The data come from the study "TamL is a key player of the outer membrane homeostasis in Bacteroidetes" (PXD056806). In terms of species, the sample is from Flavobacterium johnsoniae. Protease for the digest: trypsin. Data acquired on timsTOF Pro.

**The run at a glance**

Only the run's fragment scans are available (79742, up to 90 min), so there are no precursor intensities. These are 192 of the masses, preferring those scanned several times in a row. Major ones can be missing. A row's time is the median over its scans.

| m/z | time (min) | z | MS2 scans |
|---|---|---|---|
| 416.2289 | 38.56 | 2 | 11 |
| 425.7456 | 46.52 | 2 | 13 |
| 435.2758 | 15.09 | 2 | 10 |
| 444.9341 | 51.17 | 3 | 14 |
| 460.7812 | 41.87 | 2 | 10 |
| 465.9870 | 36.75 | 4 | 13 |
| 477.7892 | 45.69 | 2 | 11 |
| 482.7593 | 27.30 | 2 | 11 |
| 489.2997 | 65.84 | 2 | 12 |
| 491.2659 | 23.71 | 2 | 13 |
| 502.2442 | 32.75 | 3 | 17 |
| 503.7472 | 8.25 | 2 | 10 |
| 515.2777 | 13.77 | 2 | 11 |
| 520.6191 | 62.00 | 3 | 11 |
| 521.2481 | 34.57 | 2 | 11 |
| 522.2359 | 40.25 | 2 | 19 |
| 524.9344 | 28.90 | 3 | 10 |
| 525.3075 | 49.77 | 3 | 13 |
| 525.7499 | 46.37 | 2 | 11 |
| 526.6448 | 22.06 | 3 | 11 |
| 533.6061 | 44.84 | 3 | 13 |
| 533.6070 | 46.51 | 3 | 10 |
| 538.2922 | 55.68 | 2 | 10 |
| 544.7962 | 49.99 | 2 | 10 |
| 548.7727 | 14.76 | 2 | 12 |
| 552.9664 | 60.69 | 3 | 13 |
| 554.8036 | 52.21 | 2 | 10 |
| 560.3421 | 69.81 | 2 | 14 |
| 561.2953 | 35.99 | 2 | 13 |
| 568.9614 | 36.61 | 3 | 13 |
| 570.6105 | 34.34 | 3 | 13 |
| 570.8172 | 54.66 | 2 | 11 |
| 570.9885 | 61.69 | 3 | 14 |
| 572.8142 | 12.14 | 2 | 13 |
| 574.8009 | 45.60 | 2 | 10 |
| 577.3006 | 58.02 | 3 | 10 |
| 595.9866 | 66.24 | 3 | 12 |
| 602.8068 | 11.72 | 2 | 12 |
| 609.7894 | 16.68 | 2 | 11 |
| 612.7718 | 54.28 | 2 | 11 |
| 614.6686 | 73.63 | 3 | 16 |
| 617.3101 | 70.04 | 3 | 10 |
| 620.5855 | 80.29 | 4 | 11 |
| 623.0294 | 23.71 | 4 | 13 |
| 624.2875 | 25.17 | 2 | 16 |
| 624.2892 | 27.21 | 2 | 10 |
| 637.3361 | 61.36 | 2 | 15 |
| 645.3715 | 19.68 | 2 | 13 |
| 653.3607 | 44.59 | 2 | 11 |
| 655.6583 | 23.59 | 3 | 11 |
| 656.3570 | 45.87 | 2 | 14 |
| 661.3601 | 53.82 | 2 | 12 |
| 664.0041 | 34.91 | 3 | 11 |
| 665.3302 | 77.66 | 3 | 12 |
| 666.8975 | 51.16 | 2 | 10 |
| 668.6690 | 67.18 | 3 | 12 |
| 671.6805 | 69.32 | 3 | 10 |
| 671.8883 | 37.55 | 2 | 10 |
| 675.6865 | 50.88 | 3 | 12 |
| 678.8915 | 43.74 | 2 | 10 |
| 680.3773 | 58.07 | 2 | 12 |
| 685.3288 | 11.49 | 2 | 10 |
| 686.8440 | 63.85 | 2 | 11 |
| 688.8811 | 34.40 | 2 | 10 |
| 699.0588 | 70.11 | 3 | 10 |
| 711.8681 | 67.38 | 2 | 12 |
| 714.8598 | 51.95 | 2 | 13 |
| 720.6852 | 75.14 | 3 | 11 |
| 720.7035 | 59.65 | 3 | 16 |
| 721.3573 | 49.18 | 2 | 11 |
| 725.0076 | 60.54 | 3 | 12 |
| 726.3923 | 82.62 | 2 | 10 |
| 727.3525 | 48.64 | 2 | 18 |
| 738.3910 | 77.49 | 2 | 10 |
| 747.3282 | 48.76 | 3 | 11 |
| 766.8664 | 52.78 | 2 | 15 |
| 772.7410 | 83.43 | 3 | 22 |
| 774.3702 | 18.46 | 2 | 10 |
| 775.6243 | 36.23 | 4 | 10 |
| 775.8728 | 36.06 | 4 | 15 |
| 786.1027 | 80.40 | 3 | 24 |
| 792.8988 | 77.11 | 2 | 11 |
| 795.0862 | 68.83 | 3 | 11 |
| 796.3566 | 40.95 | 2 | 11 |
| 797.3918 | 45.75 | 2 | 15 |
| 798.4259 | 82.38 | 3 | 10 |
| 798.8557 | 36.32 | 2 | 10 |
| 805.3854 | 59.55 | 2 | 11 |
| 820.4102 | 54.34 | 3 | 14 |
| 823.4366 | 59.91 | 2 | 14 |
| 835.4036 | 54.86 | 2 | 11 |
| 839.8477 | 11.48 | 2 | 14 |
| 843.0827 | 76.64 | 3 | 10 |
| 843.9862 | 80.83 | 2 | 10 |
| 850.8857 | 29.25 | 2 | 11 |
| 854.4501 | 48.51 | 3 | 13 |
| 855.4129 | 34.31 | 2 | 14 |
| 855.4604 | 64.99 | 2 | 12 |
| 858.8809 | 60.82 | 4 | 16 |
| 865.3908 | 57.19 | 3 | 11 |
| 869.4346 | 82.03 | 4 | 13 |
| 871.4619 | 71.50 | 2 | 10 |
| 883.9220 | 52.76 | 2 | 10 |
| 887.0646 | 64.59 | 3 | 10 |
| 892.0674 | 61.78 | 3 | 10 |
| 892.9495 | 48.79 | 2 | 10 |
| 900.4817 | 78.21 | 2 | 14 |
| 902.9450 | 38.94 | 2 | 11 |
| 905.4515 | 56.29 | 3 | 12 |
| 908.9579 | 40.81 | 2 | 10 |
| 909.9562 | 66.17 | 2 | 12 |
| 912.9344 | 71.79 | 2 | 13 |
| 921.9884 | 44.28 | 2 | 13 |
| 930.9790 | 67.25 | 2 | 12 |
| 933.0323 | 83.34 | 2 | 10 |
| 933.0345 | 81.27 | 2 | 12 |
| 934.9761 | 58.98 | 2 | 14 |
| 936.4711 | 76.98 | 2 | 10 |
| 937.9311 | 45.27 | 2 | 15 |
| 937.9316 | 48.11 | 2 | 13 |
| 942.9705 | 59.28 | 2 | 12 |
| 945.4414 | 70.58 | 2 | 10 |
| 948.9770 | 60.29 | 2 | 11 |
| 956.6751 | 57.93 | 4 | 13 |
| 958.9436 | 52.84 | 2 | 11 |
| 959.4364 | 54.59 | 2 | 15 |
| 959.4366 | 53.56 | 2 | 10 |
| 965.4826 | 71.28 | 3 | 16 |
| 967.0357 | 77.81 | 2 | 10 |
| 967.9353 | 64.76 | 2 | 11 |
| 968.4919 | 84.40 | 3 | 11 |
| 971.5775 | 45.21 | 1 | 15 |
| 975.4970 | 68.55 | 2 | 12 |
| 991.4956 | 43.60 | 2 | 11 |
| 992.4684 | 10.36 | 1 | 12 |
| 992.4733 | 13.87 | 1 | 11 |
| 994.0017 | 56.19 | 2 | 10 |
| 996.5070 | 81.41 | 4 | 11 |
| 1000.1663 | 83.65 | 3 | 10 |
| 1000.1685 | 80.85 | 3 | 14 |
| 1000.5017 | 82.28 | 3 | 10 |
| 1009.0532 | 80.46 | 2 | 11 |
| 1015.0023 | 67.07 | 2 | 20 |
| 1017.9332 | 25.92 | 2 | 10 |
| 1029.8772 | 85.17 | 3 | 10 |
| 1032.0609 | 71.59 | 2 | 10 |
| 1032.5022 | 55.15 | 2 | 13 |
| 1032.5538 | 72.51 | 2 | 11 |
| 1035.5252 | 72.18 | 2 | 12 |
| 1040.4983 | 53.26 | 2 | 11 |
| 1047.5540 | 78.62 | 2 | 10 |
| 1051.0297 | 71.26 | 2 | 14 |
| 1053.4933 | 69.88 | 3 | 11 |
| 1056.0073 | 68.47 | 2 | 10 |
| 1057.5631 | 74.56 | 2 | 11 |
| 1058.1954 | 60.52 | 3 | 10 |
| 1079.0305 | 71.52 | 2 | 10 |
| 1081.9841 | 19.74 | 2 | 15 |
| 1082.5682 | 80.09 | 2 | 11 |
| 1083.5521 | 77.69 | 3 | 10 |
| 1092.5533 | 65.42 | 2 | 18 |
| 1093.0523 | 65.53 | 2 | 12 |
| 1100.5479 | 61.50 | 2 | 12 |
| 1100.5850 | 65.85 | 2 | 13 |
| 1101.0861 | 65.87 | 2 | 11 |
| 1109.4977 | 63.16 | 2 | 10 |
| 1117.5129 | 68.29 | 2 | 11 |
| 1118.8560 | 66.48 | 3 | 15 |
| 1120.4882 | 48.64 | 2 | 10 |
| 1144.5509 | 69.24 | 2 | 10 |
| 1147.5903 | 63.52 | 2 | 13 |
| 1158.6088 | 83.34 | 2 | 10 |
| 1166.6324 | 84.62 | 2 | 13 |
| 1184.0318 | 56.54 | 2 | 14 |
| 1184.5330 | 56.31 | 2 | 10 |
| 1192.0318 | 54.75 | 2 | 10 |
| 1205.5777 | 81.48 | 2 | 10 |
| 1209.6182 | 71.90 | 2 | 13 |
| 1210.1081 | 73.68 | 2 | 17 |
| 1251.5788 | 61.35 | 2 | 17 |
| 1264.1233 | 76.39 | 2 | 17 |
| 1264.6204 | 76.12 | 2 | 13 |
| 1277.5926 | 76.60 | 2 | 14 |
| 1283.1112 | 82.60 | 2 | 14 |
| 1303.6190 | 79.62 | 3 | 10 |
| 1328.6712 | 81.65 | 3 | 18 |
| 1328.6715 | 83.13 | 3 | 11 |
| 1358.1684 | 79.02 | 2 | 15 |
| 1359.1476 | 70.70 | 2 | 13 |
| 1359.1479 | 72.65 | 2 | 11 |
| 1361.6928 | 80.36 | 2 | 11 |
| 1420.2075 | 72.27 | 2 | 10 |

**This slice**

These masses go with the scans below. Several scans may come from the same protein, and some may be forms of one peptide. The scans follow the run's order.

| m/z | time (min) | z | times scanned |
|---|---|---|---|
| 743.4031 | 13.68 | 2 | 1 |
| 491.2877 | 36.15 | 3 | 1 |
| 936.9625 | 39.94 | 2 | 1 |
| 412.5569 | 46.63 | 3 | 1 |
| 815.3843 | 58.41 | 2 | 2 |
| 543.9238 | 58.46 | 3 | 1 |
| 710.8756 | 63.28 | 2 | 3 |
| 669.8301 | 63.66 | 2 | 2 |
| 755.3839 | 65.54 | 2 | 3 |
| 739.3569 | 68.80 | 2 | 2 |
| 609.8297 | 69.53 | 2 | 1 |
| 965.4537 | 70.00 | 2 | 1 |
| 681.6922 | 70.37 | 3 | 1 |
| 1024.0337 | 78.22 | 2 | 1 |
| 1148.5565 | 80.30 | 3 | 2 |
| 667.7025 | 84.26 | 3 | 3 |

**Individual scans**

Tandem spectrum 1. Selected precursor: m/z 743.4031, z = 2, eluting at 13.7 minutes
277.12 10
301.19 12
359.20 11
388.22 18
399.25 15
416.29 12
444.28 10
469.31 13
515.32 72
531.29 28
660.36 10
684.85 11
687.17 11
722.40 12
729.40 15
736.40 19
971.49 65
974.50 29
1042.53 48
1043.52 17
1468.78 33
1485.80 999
Fragment ions: nothing assigned
Leading candidate: no confident match

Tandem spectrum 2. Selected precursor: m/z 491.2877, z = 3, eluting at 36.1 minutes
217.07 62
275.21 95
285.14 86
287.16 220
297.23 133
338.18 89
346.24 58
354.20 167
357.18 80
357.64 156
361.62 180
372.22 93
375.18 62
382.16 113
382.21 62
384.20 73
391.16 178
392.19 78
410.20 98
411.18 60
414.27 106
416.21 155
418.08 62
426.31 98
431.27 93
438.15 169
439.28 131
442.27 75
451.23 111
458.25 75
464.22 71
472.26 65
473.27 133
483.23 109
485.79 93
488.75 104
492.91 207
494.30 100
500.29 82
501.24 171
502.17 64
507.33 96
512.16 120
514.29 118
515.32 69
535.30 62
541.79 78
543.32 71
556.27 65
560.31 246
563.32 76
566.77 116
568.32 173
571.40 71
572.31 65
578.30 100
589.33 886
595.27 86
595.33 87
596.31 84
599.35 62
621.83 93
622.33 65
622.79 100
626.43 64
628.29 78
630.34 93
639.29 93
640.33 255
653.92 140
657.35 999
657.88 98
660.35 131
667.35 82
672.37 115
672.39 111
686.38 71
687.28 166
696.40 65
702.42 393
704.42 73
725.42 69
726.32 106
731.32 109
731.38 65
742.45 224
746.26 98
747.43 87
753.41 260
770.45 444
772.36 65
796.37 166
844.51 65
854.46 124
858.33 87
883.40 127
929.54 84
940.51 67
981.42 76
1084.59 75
Fragment ions: b6 657.35, y5 589.33, b7 770.45, y6 702.42, b7-NH3 753.41, b6-NH3 640.33, a7 742.45, b3-NH3 354.20, y12^2 672.39, y2 275.21, y8 929.54, internal-LNE 357.18, b4 442.27, y4-NH3 458.25, y10-NH3 1084.59, b5 543.32, a5 515.32, y5-NH3 572.31, y3 346.24
Leading candidate: KLEATNLLNEAKK [confident]
From: DUF2892 domain-containing protein (SAMN05444388_10382, A0A1M7DX48)

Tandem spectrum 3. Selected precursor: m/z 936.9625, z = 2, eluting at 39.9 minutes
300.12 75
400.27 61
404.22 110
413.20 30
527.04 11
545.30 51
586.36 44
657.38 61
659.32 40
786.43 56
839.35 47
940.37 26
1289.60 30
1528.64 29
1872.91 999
Fragment ions: precursor 1872.91, y3 400.27, y5 657.38, y6 786.43, b6 659.32, b4-H2O 413.20
Leading candidate: IETSLDGENQEAWRPK [possible]; alternatively IETSIDGENQEAWRPK [possible]
From: Bacillithiol biosynthesis deacetylase BshB1 (SAMN05444388_102249, A0A1M5ITR4)

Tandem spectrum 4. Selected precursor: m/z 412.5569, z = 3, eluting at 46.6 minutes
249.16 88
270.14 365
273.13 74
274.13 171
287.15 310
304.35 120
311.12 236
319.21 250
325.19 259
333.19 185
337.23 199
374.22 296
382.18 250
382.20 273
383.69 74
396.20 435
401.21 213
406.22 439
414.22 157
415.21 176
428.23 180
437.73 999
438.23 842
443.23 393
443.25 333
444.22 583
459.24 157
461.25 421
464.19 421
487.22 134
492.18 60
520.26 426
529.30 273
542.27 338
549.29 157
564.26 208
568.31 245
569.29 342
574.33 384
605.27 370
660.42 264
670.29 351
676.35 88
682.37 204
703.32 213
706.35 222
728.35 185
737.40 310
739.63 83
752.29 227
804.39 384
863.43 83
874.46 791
Fragment ions: y6^2 437.73, y6 874.46, y3-NH3 444.22, y3 461.25, internal-YHY 464.19, b7-H2O^2 443.23, y4 574.33, internal-HYIQ 542.27, y5 737.40, y2 333.19, internal-IQW 428.23
Leading candidate: VVYHYIQWK [confident]
From: Bacillithiol biosynthesis deacetylase BshB1 (SAMN05444388_102249, A0A1M5ITR4)

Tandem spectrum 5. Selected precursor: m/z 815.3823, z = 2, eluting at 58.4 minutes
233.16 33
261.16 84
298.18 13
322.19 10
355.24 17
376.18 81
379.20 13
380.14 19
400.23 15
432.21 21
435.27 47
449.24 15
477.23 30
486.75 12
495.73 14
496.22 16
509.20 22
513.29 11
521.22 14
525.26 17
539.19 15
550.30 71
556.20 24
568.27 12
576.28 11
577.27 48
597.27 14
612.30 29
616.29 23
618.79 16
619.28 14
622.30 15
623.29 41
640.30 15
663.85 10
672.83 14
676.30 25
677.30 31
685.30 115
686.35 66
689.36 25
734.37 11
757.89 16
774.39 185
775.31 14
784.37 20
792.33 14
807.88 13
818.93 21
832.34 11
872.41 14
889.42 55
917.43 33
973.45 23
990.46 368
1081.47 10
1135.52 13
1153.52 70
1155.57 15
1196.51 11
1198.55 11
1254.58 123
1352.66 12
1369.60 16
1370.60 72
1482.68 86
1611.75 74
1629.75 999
Fragment ions: precursor 1629.75, y8 990.46, y6 774.39, y10 1254.58, y11^2 685.30, y12 1482.68, b2 261.16, b3 376.18, y4 550.30, y9 1153.52, y7 889.42, y9^2 577.27, y3 435.27, a2 233.16, b4 477.23, a5 612.30, y11-H2O^2 676.30, y8-NH3 973.45, y10-H2O^2 618.79, y11 1369.60, a4 449.24, b5 640.30, y10-NH3^2 619.28, y7-NH3 872.41, y8^2 495.73, y9-H2O 1135.52, y9-H2O^2 568.27, y2 322.19
Leading candidate: FIDTYTDSHDIFR [confident]
From: Acyl carrier protein phosphodiesterase (SAMN05444388_11429, A0A1M5UK53)

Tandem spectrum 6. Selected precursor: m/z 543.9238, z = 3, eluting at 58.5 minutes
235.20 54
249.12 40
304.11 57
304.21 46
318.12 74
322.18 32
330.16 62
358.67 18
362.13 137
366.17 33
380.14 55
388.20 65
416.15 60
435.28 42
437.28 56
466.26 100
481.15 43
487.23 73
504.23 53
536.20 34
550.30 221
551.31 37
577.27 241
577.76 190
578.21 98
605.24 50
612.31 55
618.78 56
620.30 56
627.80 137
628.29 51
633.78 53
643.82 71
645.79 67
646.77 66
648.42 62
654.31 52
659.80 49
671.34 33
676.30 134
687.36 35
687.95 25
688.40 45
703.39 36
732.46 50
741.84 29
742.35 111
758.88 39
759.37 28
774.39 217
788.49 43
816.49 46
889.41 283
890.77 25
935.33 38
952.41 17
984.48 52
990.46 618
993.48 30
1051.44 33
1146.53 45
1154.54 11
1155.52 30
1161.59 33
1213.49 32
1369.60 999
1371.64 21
The same neutral mass as scan 5, at another charge and at about the same time. Shared peaks include that scan's y2, y3, y4, y6, y7, y8, y9^2 and y11.
Fragment ions: y11 1369.60, y8 990.46, y7 889.41, y9^2 577.27, y4 550.30, y6 774.39, y10^2 627.80, internal-DTY-H2O 362.13, y11-H2O^2 676.30, y8-NH3^2 487.23, b11-H2O^2 645.79, internal-TDS 304.11, y10-H2O^2 618.78, internal-DTY 380.14, y3 435.28, y5 687.36, internal-TYT 366.17, y2 322.18, y12^2 741.84
Leading candidate: FIDTYTDSHDIFR [confident]
From: Acyl carrier protein phosphodiesterase (SAMN05444388_11429, A0A1M5UK53)

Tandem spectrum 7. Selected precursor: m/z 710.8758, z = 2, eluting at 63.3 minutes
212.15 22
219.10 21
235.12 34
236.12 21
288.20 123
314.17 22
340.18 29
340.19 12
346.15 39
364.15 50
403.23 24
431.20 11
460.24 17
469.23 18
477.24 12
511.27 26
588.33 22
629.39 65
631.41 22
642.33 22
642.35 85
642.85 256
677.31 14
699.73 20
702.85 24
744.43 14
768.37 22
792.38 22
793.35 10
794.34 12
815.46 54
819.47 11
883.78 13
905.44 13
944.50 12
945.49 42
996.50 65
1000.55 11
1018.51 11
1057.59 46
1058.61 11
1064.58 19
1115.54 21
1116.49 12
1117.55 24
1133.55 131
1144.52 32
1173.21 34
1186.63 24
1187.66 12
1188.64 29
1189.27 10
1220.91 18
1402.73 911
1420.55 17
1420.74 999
Fragment ions: precursor 1420.74, b10 1133.55, y2 288.20, y11^2 642.35, y5 629.39, y7 815.46, y9 1057.59, b3-H2O 346.15, b2 235.12, y3 403.23, y10 1186.63, b10-H2O 1115.54, y6 744.43, b6 677.31, b8 905.44, b4 477.24, y8 944.50, b9 1018.51
Leading candidate: HPEIEADLIDLR [confident]
From: Dehydrogenase, E1 component (Fjoh_2840, A5FG15)

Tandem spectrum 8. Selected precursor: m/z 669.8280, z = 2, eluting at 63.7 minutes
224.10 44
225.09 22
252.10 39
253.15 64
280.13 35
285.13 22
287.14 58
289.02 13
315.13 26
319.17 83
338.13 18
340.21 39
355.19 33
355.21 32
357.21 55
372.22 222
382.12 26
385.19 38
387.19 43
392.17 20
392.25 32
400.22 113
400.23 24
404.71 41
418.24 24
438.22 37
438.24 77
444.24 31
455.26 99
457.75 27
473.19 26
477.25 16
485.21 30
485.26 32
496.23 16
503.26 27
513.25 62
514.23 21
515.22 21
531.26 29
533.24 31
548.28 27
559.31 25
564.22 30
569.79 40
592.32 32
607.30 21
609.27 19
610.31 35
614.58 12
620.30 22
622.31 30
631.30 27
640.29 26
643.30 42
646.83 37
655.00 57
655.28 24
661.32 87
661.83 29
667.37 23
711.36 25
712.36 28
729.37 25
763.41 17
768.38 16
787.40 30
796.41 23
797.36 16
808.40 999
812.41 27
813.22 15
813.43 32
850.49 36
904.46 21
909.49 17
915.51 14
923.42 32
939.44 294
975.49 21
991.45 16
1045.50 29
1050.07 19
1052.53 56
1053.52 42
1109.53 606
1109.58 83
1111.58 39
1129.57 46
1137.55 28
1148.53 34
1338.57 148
Fragment ions: y6 808.40, y9 1109.53, y7 939.44, a4 372.22, b4 400.22, precursor-NH3^2 661.32, b5-H2O 513.25, b3 287.14, y8 1052.53, y6^2 404.71, b6-H2O 610.31, b5 531.26, a5 503.26, y4 548.28, y5 711.36, b5-NH3 514.23
Leading candidate: TQGLMPYMIER [confident]
From: Acyl carrier protein phosphodiesterase (SAMN05444388_11429, A0A1M5UK53)

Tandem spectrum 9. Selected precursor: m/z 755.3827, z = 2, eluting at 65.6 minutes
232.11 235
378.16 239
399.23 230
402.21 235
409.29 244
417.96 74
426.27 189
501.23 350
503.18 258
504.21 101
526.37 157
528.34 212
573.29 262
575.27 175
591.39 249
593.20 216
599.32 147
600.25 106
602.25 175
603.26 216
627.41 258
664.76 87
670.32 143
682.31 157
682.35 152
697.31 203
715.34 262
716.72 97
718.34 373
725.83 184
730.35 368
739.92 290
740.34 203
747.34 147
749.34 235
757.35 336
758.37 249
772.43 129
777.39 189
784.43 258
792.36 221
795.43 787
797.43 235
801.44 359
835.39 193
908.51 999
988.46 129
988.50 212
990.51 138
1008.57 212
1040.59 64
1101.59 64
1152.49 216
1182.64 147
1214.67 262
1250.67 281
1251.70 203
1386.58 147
Fragment ions: y8 908.51, y7 795.43, y11 1250.67, b6 715.34, b4 503.18, a2 232.11, b5 602.25, y6 682.35
Leading candidate: VC(+57.02)NEVIIVDSFSK [probable]
From: Glycosyltransferase involved in cell wall bisynthesis (SAMN05444388_105266, A0A1M5P7M4)

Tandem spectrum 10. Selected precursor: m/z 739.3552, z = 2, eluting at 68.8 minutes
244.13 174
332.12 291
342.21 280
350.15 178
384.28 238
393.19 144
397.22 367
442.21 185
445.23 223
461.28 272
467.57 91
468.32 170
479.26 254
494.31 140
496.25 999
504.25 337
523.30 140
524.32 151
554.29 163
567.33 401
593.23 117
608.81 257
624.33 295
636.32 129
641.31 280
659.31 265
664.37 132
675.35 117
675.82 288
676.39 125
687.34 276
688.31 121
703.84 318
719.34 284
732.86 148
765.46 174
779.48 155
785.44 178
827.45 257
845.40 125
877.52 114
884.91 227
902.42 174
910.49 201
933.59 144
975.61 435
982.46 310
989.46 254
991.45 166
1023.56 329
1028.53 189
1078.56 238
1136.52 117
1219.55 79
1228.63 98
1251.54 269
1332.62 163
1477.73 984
Fragment ions: y4 496.25, b8 982.46, b3 342.21, y5-H2O 641.31, y10 1251.54, y5 659.31, y8 989.46, internal-PDH 350.15, y7 902.42, y6 845.40, y9 1136.52
Leading candidate: LIDFSGWYPDHK [confident]
From: Glycosyltransferase involved in cell wall bisynthesis (SAMN05444388_105266, A0A1M5P7M4)

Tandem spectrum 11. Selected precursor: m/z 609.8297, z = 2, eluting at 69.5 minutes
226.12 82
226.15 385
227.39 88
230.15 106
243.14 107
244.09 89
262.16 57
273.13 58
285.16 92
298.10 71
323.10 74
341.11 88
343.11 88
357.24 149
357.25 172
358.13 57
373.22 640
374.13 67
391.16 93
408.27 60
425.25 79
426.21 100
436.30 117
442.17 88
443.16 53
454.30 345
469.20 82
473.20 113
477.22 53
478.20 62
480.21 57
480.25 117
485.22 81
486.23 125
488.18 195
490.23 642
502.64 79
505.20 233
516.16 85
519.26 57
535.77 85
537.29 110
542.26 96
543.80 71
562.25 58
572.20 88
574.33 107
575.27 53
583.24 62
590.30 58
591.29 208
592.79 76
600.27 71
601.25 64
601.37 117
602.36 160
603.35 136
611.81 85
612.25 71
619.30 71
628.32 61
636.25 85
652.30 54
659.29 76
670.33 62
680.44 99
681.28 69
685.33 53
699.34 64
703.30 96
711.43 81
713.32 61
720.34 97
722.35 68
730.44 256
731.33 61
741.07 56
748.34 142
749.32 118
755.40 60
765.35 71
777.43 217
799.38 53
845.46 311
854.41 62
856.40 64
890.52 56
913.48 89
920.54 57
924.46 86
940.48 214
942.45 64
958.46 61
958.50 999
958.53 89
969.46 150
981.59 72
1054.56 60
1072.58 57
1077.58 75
Fragment ions: y8 958.50, b4 490.23, internal-FPK 373.22, y4 454.30, internal-NDQF 505.20, y8-H2O 940.48, y3 357.25, b6-NH3 748.34, y5 601.37, b4-NH3 473.20, b9-NH3^2 535.77, b5-H2O 600.27, b6 765.35, b5-NH3 601.25, y9-NH3 1054.56
Leading candidate: FLNDQFPKPL [confident]
From: Type IX secretion system membrane protein, PorP/SprF family (SAMN05444388_108157, A0A1M5RI41)

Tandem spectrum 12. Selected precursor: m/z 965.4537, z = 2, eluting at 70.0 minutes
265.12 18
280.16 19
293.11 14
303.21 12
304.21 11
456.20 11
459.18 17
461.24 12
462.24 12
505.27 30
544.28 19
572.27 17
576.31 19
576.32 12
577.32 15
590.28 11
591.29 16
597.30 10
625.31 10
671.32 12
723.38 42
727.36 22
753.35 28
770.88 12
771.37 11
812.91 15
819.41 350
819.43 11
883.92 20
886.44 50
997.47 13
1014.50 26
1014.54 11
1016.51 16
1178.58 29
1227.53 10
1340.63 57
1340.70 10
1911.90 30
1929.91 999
Fragment ions: precursor 1929.91, y13^2 819.41, y10 1340.63, y7 886.44, y6 723.38, y4 505.27, b6 753.35, y8 1014.50, y11^2 727.36, y14^2 883.92, y5 576.31, a2 265.12, b4-H2O 459.18, b5-H2O 572.27, b2 293.11, y8-NH3 997.47, y2 303.21, y12^2 770.88, internal-PSIY 461.24, b5 590.28
Leading candidate: YEPSIYYQYFASDKR [confident]
From: Type IX secretion system membrane protein, PorP/SprF family (SAMN05444388_108157, A0A1M5RI41)

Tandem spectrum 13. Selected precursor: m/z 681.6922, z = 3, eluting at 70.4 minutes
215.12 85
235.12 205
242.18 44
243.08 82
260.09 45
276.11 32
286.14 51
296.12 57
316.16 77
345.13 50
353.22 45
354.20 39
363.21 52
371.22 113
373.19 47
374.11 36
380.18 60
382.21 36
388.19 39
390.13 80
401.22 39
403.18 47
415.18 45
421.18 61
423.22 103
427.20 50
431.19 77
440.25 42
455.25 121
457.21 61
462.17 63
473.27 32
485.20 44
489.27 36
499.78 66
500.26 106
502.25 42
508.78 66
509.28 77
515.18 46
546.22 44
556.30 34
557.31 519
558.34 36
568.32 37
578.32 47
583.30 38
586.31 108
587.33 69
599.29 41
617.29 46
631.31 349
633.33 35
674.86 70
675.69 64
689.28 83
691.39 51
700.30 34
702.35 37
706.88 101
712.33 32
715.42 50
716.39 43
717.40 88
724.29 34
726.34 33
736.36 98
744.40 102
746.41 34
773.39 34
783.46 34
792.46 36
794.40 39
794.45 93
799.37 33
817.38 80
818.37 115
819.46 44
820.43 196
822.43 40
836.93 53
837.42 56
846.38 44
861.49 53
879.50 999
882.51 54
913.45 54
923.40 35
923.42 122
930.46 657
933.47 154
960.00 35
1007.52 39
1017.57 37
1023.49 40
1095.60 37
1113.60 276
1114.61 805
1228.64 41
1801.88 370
Fragment ions: y7 879.50, b8 930.46, y9^2 557.31, y15 1801.88, b5 631.31, y9 1113.60, internal-PH 235.12, b3 371.22, b4 500.26, y3 423.22, b6 744.40, y12^2 706.88, internal-EEM 390.13, b5^2 316.16, internal-MIAD 431.19, y8^2 13C 509.28, y8-H2O^2 499.78, y8^2 508.78, precursor-H2O^3 675.69, internal-ADPH 421.18, b8-NH3 913.45, y14^2 836.93, y7-H2O 861.49, internal-PHPVFL 691.39, b3-H2O 353.22, y7^2 440.25, y10 1228.64, b3-NH3 354.20, y9-H2O 1095.60, internal-VFLE 489.27
Leading candidate: LKEEMIADPHPVFLEFK [confident]
From: Dehydrogenase, E1 component (Fjoh_2840, A5FG15)

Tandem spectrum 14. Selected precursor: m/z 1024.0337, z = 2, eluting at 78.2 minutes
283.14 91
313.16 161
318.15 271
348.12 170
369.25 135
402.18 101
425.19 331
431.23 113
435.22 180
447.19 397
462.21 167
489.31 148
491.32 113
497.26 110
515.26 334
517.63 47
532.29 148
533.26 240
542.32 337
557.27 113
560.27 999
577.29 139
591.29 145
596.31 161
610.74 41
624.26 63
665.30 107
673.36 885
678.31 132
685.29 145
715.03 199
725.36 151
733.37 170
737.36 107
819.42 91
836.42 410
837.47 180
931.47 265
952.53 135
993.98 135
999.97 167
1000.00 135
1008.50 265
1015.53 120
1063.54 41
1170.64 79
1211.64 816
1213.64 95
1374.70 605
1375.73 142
Fragment ions: b5 560.27, b6 673.36, y10 1211.64, y11 1374.70, b7 836.42, internal-ESMV 447.19, y7 837.47, internal-ESM 348.12, precursor-NH3^2 1015.53
Leading candidate: IESMVIYPYNTSTIFLR [probable]
From: Candidate alpha-glycosyltransferase Glycosyltransferase family 4 (Fjoh_0340, A5FN35)

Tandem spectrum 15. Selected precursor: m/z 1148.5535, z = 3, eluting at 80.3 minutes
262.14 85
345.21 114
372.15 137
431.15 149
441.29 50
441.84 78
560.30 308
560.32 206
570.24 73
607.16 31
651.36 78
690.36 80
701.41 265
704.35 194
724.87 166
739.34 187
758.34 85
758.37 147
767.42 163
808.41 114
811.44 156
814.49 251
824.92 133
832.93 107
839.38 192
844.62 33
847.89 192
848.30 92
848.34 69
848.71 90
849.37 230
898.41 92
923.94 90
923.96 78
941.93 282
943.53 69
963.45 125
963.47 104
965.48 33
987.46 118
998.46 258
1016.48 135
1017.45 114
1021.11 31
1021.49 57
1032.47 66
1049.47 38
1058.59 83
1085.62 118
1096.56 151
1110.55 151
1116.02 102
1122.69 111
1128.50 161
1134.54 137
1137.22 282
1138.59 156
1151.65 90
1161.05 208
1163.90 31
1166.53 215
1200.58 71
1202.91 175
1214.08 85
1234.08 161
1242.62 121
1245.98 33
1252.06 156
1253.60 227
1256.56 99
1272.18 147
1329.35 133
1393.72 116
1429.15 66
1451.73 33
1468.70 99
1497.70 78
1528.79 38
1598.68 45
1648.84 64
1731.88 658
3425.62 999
Fragment ions: b16-H2O 1731.88, y5 560.30, y16^2 941.93, b6 701.41, y17^2 998.46, b7 814.49, y7 849.37, y10 1253.60, y14-NH3^2 839.38, y14^2 847.89, y20-NH3^2 1128.50, internal-NEQ 372.15, y15^2 898.41, y2 262.14, b8 943.53, b15 1648.84
Leading candidate: LPVMFIIENNGYGLSTPTNEQYLC(+57.02)ENLADK [probable]
From: Dehydrogenase, E1 component (Fjoh_2840, A5FG15)

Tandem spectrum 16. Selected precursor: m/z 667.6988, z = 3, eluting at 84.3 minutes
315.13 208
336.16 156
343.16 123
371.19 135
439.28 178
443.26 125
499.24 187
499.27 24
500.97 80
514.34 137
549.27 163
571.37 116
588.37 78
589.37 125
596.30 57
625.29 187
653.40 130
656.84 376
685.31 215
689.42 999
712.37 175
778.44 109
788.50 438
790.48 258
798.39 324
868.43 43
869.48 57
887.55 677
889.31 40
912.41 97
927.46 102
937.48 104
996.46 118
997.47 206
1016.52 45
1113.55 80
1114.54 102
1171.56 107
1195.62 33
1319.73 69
Fragment ions: y7 689.42, y9 887.55, y8 788.50, b8 798.39, b7 685.31, internal-DAQ 315.13, b10-H2O 13C 997.47, internal-QEL 371.19, y6 13C 589.37, b10-H2O 996.46, b11 13C 1114.54, b11 1113.55, y6 588.37
Leading candidate: LAGDAQELESVVVTTALGVK at M+1 [probable]
From: SusC-like TonB-dependent receptor (Fjoh_0403, A5FMY7)

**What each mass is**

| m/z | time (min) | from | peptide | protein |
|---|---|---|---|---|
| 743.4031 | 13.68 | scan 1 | no label | - |
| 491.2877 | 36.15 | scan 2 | KLEATNLLNEAKK | DUF2892 domain-containing protein (A0A1M7DX48) |
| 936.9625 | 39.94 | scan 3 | IETSLDGENQEAWRPK (I or L uncertain) | Bacillithiol biosynthesis deacetylase BshB1 (A0A1M5ITR4) |
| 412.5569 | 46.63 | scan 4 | VVYHYIQWK | Bacillithiol biosynthesis deacetylase BshB1 (A0A1M5ITR4) |
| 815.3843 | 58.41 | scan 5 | FIDTYTDSHDIFR | Acyl carrier protein phosphodiesterase (A0A1M5UK53) |
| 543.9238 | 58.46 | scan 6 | FIDTYTDSHDIFR | Acyl carrier protein phosphodiesterase (A0A1M5UK53) |
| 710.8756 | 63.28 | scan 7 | HPEIEADLIDLR | Dehydrogenase, E1 component (A5FG15) |
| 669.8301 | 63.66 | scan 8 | TQGLMPYMIER | Acyl carrier protein phosphodiesterase (A0A1M5UK53) |
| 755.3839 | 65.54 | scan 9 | VC(+57.02)NEVIIVDSFSK | Glycosyltransferase involved in cell wall bisynthesis (A0A1M5P7M4) |
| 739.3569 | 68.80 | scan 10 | LIDFSGWYPDHK | Glycosyltransferase involved in cell wall bisynthesis (A0A1M5P7M4) |
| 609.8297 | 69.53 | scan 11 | FLNDQFPKPL | Type IX secretion system membrane protein, PorP/SprF family (A0A1M5RI41) |
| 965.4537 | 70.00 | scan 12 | YEPSIYYQYFASDKR | Type IX secretion system membrane protein, PorP/SprF family (A0A1M5RI41) |
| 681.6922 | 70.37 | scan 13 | LKEEMIADPHPVFLEFK | Dehydrogenase, E1 component (A5FG15) |
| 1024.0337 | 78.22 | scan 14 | IESMVIYPYNTSTIFLR | Candidate alpha-glycosyltransferase Glycosyltransferase family 4 (A5FN35) |
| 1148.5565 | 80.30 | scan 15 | LPVMFIIENNGYGLSTPTNEQYLC(+57.02)ENLADK | Dehydrogenase, E1 component (A5FG15) |
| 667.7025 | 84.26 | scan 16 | LAGDAQELESVVVTTALGVK at M+1 | SusC-like TonB-dependent receptor (A5FMY7) |

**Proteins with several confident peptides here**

- Scans 3 and 4: 2 peptides of Bacillithiol biosynthesis deacetylase BshB1 (SAMN05444388_102249, A0A1M5ITR4). These scans cover residues 131-155 of its 238 residues.
- Scans 5, 6 and 8: 2 peptides of Acyl carrier protein phosphodiesterase (SAMN05444388_11429, A0A1M5UK53). These scans cover residues 47-59 and 119-129 of its 194 residues.
- Scans 7, 13 and 15: 3 peptides of Dehydrogenase, E1 component (Fjoh_2840, A5FG15). These scans cover residues 169-198, 224-240 and 559-570 of its 658 residues.
- Scans 9 and 10: 2 peptides of Glycosyltransferase involved in cell wall bisynthesis (SAMN05444388_105266, A0A1M5P7M4). These scans cover residues 26-38 and 118-129 of its 249 residues.
- Scans 11 and 12: 2 peptides of Type IX secretion system membrane protein, PorP/SprF family (SAMN05444388_108157, A0A1M5RI41). These scans cover residues 244-258 and 285-294 of its 352 residues.